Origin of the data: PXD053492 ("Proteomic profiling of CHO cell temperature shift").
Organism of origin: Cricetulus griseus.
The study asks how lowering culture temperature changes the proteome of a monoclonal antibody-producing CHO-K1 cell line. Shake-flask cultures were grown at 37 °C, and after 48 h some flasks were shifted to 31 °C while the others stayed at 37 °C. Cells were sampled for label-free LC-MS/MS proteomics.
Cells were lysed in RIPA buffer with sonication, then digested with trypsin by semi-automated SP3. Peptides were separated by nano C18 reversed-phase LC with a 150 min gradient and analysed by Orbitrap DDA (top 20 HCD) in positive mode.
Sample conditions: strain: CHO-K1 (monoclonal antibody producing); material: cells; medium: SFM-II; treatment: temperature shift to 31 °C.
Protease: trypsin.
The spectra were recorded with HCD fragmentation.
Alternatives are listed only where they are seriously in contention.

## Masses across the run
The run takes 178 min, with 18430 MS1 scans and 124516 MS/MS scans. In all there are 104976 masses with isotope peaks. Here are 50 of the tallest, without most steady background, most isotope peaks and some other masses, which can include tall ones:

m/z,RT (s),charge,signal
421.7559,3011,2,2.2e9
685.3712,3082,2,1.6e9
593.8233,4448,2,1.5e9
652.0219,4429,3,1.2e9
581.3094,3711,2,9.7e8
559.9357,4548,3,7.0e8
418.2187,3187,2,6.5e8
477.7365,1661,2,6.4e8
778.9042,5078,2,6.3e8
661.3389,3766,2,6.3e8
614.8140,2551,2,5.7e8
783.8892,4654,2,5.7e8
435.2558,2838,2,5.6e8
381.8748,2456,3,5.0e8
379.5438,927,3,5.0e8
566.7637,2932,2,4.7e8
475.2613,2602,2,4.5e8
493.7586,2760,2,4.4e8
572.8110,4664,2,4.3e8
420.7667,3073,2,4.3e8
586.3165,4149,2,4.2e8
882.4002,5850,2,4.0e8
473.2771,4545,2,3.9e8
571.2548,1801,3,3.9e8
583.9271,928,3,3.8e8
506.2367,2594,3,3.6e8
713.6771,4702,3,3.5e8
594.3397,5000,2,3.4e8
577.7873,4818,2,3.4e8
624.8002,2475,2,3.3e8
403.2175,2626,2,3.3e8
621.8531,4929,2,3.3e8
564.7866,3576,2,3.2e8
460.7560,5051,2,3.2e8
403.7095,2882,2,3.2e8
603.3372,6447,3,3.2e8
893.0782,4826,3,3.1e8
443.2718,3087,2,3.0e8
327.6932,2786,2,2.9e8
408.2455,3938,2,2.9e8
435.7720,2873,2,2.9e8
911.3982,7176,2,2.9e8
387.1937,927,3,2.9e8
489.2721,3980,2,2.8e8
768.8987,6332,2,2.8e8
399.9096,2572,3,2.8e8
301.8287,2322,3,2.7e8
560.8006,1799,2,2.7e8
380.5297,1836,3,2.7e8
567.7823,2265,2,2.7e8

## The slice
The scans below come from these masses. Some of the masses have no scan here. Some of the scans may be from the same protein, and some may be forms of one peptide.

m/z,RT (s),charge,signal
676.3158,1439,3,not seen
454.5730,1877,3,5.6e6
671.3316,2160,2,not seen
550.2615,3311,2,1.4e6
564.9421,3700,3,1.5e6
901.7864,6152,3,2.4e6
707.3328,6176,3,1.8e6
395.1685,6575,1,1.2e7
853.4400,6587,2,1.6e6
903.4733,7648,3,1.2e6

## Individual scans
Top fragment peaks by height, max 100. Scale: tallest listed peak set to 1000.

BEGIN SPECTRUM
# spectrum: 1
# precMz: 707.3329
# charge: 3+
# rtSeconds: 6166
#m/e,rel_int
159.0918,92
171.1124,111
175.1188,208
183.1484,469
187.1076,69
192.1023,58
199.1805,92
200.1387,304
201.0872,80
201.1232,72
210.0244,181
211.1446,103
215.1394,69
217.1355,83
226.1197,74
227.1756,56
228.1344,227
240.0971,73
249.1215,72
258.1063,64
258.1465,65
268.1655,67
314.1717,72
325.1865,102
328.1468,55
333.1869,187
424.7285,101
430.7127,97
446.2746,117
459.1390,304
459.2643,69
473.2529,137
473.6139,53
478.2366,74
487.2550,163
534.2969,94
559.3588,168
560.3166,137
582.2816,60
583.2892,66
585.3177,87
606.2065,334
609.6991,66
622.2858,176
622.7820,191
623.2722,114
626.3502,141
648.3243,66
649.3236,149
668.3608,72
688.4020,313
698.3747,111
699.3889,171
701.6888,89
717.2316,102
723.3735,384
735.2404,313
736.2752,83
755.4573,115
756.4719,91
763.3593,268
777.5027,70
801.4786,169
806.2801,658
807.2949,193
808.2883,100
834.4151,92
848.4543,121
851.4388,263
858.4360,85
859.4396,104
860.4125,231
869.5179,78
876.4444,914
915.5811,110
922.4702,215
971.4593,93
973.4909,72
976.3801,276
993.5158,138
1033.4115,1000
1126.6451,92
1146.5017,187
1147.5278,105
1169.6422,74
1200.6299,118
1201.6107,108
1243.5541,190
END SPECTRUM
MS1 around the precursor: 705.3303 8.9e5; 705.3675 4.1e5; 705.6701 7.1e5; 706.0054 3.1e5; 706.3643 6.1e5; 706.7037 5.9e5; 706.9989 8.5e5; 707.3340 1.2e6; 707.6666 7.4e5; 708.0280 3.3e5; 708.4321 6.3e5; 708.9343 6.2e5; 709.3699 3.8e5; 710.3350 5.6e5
Annotated peaks: no assignments
Top hit: unassigned

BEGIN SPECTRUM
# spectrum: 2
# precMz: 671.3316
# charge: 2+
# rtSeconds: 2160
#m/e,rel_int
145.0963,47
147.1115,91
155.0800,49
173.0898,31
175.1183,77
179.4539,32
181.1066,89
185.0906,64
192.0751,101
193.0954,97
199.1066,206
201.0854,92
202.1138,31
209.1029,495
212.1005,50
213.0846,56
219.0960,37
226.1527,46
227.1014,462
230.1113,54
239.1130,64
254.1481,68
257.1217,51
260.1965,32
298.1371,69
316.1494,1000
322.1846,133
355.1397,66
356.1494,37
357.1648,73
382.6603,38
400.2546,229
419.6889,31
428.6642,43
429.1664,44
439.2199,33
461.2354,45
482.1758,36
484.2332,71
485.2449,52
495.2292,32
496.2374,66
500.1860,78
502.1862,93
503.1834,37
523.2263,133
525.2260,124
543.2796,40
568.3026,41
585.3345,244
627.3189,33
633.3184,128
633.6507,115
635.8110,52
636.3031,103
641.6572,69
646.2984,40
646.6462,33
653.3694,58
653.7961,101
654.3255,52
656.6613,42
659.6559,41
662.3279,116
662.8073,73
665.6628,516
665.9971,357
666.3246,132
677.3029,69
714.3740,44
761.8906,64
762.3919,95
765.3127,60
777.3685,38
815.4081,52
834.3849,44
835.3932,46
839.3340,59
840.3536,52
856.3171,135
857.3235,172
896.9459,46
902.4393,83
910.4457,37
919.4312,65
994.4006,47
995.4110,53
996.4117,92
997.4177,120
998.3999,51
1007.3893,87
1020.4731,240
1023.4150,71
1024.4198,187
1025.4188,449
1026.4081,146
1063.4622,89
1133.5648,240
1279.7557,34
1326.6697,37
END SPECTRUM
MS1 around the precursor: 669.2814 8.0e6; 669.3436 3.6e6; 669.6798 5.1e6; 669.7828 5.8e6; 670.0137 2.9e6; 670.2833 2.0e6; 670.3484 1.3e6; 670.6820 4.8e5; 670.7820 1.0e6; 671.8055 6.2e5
Annotated peaks: 147.1115 y1+ +K | 461.2354 y4+ +DQA | 677.3029 y6+ +TD | 919.4312 y8+ +EL | 1020.4731 y9+ +T | 1133.5648 y10+ +L | 635.8110 y11++ +H | 209.1029 b2+ +AH | 322.1846 b3+ +L | 181.1066 a2+ | 662.3279 precursor-H2O++ | 662.8073 precursor-NH3++
Top hit: AHLTELTDDQAK
Probability: 0.99
From: S-adenosylhomocysteine hydrolase-like 1 (Ahcyl1, A0A8C2QKN7)

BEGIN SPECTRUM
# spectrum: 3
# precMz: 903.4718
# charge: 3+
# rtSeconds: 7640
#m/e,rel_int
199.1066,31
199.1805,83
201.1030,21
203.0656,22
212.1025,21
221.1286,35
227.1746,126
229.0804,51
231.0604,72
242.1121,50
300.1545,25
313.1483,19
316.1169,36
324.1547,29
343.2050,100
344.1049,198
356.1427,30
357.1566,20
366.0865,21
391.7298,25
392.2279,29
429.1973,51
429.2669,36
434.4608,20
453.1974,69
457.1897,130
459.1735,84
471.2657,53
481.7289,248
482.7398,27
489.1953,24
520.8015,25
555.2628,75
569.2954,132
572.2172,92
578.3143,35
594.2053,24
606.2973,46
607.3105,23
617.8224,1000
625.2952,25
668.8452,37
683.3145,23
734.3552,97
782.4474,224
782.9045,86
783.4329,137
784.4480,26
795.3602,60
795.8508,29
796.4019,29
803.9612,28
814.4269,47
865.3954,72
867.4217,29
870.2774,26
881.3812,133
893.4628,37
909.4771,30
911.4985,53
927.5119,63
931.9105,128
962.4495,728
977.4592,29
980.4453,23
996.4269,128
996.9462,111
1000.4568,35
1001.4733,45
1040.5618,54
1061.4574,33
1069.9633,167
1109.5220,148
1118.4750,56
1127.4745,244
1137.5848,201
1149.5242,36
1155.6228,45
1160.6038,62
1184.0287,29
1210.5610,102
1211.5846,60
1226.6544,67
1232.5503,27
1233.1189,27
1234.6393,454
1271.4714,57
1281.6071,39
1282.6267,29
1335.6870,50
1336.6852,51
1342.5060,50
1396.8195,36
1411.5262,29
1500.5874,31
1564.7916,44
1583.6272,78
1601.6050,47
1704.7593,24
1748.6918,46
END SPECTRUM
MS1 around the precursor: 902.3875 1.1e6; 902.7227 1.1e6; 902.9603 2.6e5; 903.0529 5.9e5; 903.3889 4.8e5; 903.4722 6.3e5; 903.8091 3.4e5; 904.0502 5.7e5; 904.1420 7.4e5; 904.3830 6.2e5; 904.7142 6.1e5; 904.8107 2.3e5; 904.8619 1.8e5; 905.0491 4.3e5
Annotated peaks: 343.2050 y3+ +PAR | 471.2657 y4+ +Q | 782.4474 y7+ +PTL | 391.7298 y7++ | 911.4985 y8+ +E | 1137.5848 y10+ +PE | 569.2954 y10++ | 1234.6393 y11+ +P | 617.8224 y11++ | 1335.6870 y12+ +T | 227.1746 b2+ +LL | 814.4269 b8+ | 927.5119 b9+ +L | 1155.6228 b11+ +LD | 1226.6544 b12+ +A | 1233.1189 y23-NH3++ | 199.1805 a2+ | 300.1545 int. LDA | 324.1547 int. PPE | 356.1427 int. PEE | 453.1974 int. PPEE | 457.1897 int. EEPT | 1336.6852 y12+ isotope
Top hit: LLVGSTDQLLDAFTPPEEPTLQPAR
Probability: 0.99
From: Ribosome biogenesis protein BOP1 (Bop1, A0A9J7JHG5)

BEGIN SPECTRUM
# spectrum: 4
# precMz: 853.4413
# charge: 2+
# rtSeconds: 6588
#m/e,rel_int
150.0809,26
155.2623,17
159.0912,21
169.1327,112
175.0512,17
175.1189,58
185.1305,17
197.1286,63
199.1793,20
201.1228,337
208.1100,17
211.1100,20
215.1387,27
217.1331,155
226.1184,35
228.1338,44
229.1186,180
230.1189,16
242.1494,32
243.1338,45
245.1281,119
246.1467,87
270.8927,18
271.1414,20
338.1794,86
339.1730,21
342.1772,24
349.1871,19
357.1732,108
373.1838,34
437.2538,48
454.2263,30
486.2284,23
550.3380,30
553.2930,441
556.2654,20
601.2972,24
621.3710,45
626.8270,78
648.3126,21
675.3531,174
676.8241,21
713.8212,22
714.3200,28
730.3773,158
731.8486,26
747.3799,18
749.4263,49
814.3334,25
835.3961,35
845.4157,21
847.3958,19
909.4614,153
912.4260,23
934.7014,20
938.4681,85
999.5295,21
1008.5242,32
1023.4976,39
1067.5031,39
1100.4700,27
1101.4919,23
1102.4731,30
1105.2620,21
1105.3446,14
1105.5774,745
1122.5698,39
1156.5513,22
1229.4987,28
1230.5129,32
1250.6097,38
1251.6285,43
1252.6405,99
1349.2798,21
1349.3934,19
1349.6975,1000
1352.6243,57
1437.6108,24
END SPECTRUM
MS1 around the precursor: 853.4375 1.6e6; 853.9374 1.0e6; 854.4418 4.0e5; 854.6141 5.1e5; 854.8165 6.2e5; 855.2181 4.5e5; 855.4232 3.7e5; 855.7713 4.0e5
Annotated peaks: 175.1189 y1+ +R | 338.1794 y2+ +Y | 437.2538 y3+ +V | 550.3380 y4+ +L | 621.3710 y5+ +A | 749.4263 y6+ +Q | 909.4614 y7+ +C[Carbamidomethyl] | 1008.5242 y8+ +V | 1105.5774 y9+ +P | 553.2930 y9++ | 1252.6405 y10+ +F | 626.8270 y10++ | 1349.6975 y11+ +P | 675.3531 y11++ | 229.1186 b2+ +DL | 357.1732 b3+ +Q | 454.2263 b4+ +P | 601.2972 b5+ +F | 1156.5513 b10+ | 211.1100 b2-H2O+ | 339.1730 b3-H2O+ | 1067.5031 b9-H2O+ | 1251.6285 b11-H2O+ | 201.1228 a2+ | 169.1327 int. PV-CO | 197.1286 int. PV | 217.1331 int. PF-CO | 226.1184 int. QP | 242.1494 int. LQ | 245.1281 int. PF | 342.1772 int. PFP | 373.1838 int. QPF
Top hit: DLQPFPVC[Carbamidomethyl]QALVYR
Probability: 0.99
From: Ribosome biogenesis protein BOP1 (Bop1, A0A9J7JHG5)

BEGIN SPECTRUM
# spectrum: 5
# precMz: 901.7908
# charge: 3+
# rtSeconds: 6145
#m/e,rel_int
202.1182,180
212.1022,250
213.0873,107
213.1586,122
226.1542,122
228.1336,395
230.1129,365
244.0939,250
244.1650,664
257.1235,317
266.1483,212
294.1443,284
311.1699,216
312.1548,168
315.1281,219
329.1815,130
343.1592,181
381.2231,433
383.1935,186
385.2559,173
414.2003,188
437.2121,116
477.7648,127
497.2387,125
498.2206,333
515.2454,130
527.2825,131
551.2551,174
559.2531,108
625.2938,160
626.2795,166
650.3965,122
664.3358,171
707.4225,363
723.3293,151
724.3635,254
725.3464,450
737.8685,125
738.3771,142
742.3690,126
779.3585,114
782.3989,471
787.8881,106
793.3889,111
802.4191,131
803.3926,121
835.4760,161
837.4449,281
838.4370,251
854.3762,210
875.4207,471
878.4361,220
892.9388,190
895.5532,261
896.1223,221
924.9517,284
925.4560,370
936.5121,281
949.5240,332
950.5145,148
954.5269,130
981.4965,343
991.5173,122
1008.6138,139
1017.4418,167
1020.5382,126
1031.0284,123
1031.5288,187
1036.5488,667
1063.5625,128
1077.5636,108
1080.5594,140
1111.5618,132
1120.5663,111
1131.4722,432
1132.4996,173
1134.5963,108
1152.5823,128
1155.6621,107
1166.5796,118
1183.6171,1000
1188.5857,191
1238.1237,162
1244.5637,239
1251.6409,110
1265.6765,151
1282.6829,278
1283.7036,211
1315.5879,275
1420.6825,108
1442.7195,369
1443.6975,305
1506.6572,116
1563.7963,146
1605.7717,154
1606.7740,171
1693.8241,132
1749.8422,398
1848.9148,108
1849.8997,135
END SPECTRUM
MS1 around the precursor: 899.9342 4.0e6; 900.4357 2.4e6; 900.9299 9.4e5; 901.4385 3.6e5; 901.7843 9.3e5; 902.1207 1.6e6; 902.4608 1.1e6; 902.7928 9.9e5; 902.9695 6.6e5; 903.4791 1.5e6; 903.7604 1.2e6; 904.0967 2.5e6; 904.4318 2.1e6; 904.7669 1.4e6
Annotated peaks: 244.1650 y2+ +PK | 381.2231 y3+ +H | 650.3965 y6+ +GLV | 707.4225 y7+ +G | 835.4760 y8+ +Q | 949.5240 y9+ +N | 1036.5488 y10+ +S | 1183.6171 y11+ +F | 1282.6829 y12+ +V | 1442.7195 y13+ +C[Carbamidomethyl] | 1605.7717 y14+ +Y | 803.3926 y14++ | 1749.8422 y16+ +GS | 875.4207 y16++ | 1848.9148 y17+ +V | 924.9517 y17++ | 981.4965 y18++ +L | 1031.0284 y19++ +V | 1152.5823 y21++ +DQ | 230.1129 b2+ +QT | 329.1815 b3+ +V | 515.2454 b5+ +AD | 742.3690 b7+ +QV | 954.5269 b9+ +LV | 226.1542 y2-H2O+ | 1166.5796 y11-NH3+ | 212.1022 b2-H2O+ | 213.0873 b2-NH3+ | 311.1699 b3-H2O+ | 312.1548 b3-NH3+ | 383.1935 b4-NH3+ | 497.2387 b5-H2O+ | 498.2206 b5-NH3+ | 625.2938 b6-H2O+ | 626.2795 b6-NH3+ | 724.3635 b7-H2O+ | 725.3464 b7-NH3+ | 837.4449 b8-H2O+ | 838.4370 b8-NH3+ | 936.5121 b9-H2O+ | 1080.5594 b11-H2O+ | 202.1182 a2+ | 896.1223 precursor-NH3+++ | 213.1586 int. VL | 228.1336 int. QV | 244.0939 int. DQ | 315.1281 int. ADQ | 343.1592 int. DQV | 414.2003 int. VADQ | 925.4560 y17++ isotope | 1031.5288 y19++ isotope | 1606.7740 y14+ isotope
Top hit: QTVADQVLVGSYC[Carbamidomethyl]VFSNQGGLVHPK
Probability: 0.99
From: Eukaryotic translation initiation factor 6 (Eif6, G3HAQ2)

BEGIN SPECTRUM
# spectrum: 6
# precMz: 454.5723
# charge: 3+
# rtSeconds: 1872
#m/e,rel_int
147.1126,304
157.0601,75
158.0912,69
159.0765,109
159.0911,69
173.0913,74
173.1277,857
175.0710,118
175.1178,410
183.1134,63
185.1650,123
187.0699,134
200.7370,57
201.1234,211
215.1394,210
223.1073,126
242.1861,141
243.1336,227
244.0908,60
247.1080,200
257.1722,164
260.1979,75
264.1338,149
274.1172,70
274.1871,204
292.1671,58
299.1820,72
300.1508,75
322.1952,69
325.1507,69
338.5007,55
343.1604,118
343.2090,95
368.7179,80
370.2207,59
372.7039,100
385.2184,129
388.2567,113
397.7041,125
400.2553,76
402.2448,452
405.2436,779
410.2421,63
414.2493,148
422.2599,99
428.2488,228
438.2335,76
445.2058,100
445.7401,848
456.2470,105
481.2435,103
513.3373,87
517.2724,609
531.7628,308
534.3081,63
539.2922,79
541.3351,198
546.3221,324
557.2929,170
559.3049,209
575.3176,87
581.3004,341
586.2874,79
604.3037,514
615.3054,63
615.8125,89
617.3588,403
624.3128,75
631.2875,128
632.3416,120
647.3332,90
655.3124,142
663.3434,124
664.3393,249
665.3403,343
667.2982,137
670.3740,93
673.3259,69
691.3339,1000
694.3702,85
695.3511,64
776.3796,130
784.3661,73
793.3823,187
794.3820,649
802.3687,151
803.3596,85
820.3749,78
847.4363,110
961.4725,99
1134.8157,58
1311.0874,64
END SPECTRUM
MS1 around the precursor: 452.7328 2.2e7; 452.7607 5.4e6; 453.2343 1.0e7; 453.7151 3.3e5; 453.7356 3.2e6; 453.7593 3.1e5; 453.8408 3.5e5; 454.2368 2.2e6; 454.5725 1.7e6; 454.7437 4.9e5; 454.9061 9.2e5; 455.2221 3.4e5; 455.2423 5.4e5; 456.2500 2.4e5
Annotated peaks: 147.1126 y1+ +K | 559.3049 y5+ | 847.4363 y7+ +C[Carbamidomethyl]K | 961.4725 y8+ +N | 481.2435 y8++ | 531.7628 y9++ +T | 581.3004 y10++ +V | 201.1234 b2+ +SL | 173.0913 y3-H2O++ | 670.3740 y6-NH3+ | 183.1134 b2-H2O+ | 173.1277 a2+
Top hit: SLVTNC[Carbamidomethyl]KPVTDK
Probability: 0.95
From: N-acetylglucosamine-1-phosphotransferase subunits alpha/beta (Gnptab, A0A8C2MUK7)
Probably mixed in: LKGELESSDQVR, 3+, precursor 454.24. Ions: 175.1178 y1+ | 242.1861 b2+ | 274.1871 y2+ | 402.2448 y3+ | 428.2488 b4+ | 517.2724 y4+ | 541.3351 b5+ | 604.3037 y5+ | 691.3339 y6+ | 820.3749 y7+

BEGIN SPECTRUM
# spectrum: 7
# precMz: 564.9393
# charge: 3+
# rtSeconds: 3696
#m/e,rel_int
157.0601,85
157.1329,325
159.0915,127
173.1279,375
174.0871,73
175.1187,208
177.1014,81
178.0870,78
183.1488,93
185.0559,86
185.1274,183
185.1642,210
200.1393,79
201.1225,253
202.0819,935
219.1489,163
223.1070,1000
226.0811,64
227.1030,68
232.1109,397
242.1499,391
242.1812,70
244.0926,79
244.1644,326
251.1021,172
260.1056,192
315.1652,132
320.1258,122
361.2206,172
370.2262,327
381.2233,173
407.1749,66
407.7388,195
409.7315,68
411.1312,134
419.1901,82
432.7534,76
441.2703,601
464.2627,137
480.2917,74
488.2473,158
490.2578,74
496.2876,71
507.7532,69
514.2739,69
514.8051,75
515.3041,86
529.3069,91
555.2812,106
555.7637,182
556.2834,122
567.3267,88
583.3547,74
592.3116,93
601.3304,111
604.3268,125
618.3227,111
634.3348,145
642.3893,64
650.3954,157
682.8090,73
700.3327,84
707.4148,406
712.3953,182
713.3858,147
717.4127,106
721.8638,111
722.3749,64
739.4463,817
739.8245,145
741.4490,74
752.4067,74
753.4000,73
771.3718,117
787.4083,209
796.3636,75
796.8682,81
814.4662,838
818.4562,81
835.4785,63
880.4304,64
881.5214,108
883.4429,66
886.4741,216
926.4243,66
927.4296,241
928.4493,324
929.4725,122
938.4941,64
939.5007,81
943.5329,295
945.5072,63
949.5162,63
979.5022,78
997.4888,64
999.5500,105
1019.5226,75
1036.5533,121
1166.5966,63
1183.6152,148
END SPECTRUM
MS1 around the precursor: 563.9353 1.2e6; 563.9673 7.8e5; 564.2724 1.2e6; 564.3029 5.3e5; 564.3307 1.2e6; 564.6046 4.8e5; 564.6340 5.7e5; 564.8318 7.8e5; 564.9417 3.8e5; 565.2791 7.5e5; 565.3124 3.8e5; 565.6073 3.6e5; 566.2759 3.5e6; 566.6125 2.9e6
Compared with scan 5, the neutral mass is about 1010.55 Da lighter. The peaks in common include that scan's y2+, y3+, y6+, y7+, y8+, y9+, y10+ and y11+.
Annotated peaks: 244.1644 y2+ +PK | 381.2233 y3+ +H | 480.2917 y4+ +V | 650.3954 y6+ +GL | 707.4148 y7+ +G | 835.4785 y8+ +Q | 949.5162 y9+ +N | 1036.5533 y10+ +S | 1183.6152 y11+ +F | 592.3116 y11++ | 721.8638 y13++ +C[Carbamidomethyl]V | 251.1021 b2+ +SY | 411.1312 b3+ +C[Carbamidomethyl] | 818.4562 y8-NH3+ | 409.7315 y8-NH3++ | 1019.5226 y10-NH3+ | 1166.5966 y11-NH3+ | 223.1070 a2+
Top hit: SYC[Carbamidomethyl]VFSNQGGLVHPK
Probability: 0.99
From: Eukaryotic translation initiation factor 6 (Eif6, G3HAQ2)

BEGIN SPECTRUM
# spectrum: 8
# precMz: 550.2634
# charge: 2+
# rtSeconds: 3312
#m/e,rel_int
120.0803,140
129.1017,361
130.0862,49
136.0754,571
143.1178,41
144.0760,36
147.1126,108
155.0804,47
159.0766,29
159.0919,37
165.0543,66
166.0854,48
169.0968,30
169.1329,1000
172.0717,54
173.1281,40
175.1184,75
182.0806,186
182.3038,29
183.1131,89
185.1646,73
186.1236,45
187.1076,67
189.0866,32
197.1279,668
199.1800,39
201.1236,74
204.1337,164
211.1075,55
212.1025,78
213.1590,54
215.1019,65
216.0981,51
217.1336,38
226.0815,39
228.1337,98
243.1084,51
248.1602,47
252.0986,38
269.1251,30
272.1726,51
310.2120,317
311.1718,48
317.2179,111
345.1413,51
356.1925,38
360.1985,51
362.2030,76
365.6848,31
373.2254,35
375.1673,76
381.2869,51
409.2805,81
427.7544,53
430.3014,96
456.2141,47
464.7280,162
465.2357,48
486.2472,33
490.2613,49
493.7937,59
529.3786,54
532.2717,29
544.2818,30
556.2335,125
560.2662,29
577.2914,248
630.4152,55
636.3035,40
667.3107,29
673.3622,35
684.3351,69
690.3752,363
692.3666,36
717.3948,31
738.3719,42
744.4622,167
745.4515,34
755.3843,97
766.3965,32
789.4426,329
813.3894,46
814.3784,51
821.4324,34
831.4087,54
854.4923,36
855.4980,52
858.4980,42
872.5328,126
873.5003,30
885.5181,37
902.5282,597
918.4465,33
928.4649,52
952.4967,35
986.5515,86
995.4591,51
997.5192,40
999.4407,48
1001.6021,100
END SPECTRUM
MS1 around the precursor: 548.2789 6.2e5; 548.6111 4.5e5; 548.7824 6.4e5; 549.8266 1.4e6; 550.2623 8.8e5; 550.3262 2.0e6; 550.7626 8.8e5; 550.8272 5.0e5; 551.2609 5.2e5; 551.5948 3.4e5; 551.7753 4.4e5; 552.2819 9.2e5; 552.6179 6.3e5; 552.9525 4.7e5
Annotated peaks: 182.0806 y1+ +Y | 345.1413 y2+ +Y | 556.2335 y4+ +PN | 684.3351 y5+ +K | 831.4087 y6+ +F | 928.4649 y7+ +P | 464.7280 y7++ | 172.0717 b2+ +NG | 269.1251 b3+ +P | 544.2818 b5+ +FK | 755.3843 b7+ +PN | 918.4465 b8+ +Y | 667.3107 y5-NH3+ | 814.3784 y6-NH3+ | 456.2141 y7-NH3++ | 252.0986 b3-NH3+ | 144.0760 a2+ | 120.0803 imm. F | 136.0754 imm. Y
Top hit: NGPFKPNYY
Probability: 0.80
Not ruled out: something unlisted (prob. 0.20)
From: S-adenosylhomocysteine hydrolase-like 1 (Ahcyl1, A0A8C2QKN7), if the peptide is right

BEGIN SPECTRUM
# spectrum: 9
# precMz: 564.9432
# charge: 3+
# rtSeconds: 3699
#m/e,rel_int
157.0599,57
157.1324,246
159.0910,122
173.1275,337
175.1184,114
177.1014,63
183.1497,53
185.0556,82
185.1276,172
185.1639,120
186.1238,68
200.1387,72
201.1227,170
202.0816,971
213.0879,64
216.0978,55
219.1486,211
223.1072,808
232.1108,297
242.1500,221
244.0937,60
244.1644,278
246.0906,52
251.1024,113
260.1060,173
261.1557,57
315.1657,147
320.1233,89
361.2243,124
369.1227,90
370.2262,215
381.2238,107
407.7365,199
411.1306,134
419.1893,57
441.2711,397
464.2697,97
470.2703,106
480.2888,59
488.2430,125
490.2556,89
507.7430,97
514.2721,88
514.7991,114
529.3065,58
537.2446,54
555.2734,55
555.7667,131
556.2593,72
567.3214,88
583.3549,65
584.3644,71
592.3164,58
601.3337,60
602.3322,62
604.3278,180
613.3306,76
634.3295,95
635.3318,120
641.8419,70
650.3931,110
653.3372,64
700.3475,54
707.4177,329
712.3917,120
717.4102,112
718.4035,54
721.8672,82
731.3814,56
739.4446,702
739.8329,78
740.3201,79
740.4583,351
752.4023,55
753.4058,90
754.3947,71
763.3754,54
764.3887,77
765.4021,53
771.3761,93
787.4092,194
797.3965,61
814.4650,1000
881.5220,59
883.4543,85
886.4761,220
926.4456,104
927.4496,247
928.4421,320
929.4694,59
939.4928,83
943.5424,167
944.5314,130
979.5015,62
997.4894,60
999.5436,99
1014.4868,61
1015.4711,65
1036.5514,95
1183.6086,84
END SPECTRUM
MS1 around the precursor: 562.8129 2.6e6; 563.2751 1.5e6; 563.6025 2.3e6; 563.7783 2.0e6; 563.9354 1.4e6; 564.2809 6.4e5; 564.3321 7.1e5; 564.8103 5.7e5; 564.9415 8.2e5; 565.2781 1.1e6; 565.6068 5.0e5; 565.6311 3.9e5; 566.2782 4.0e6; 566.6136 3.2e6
The same precursor as scan 7 and at about the same time. Shared peaks include that scan's y3+, y4+, y6+, y7+, y10+, y11+, y11++ and y13++.
Annotated peaks: 244.1644 y2+ +PK | 381.2238 y3+ +H | 480.2888 y4+ +V | 650.3931 y6+ +GL | 707.4177 y7+ +G | 1036.5514 y10+ +SNQ | 1183.6086 y11+ +F | 592.3164 y11++ | 641.8419 y12++ +V | 721.8672 y13++ +C[Carbamidomethyl] | 251.1024 b2+ +SY | 411.1306 b3+ +C[Carbamidomethyl] | 223.1072 a2+
Top hit: SYC[Carbamidomethyl]VFSNQGGLVHPK
Probability: 0.95
From: Eukaryotic translation initiation factor 6 (Eif6, G3HAQ2)

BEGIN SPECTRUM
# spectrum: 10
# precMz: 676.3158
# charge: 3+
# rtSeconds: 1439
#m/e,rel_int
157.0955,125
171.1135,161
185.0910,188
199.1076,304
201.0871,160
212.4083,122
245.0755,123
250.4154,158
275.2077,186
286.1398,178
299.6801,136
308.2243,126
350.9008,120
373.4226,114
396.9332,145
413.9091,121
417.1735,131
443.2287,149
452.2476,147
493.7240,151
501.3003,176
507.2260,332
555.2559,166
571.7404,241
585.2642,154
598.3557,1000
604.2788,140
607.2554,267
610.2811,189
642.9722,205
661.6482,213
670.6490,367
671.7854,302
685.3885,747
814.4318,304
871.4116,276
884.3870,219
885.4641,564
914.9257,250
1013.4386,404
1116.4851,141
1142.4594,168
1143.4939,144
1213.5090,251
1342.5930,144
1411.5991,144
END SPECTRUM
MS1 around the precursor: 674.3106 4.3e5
Annotated peaks: 275.2077 y2+ +KK | 501.3003 y4+ +PE | 598.3557 y5+ +P | 299.6801 y5++ | 685.3885 y6+ +S | 814.4318 y7+ +E | 885.4641 y8+ +A | 443.2287 y8++ | 871.4116 y15++ | 914.9257 y16++ +S | 199.1076 b2+ +TP | 286.1398 b3+ +S | 884.3870 b8+ | 1013.4386 b9+ +E | 507.2260 b9++ | 571.7404 b10++ +E | 1213.5090 b11+ +A | 607.2554 b11++ | 671.7854 b12++ +E | 1411.5991 b13-H2O+ | 171.1135 a2+ | 670.6490 precursor-NH3+++ | 157.0955 int. PS-CO | 185.0910 int. PS | 201.0871 int. EA | 245.0755 int. ED | 452.2476 int. PPEK
Top hit: TPSPKEEDEEAESPPEKK
Probability: 0.99
From: Nuclear ubiquitous casein and cyclin-dependent kinase substrate 1 isoform X3 (Nucks1, A0A9J7G189)

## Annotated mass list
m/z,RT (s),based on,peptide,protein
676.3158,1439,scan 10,TPSPKEEDEEAESPPEKK,Nucks1
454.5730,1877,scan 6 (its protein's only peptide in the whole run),SLVTNC[Carbamidomethyl]KPVTDK,Gnptab (rests on one peptide)
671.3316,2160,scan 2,AHLTELTDDQAK,Ahcyl1
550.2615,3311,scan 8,NGPFKPNYY (uncertain),"Ahcyl1, if the peptide is right"
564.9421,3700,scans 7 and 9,SYC[Carbamidomethyl]VFSNQGGLVHPK,Eif6
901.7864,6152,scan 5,QTVADQVLVGSYC[Carbamidomethyl]VFSNQGGLVHPK,Eif6
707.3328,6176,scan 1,unlabelled,-
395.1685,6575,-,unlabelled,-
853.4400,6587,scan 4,DLQPFPVC[Carbamidomethyl]QALVYR,Bop1
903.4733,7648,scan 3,LLVGSTDQLLDAFTPPEEPTLQPAR,Bop1

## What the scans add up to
- Scans 3 and 4: 2 peptides of Ribosome biogenesis protein BOP1 (Bop1, A0A9J7JHG5). These scans cover residues 381-394 and 474-498 of its 730 residues.
- Scans 5, 7 and 9: 2 peptides of Eukaryotic translation initiation factor 6 (Eif6, G3HAQ2). These scans cover residues 140-164 of its 245 residues.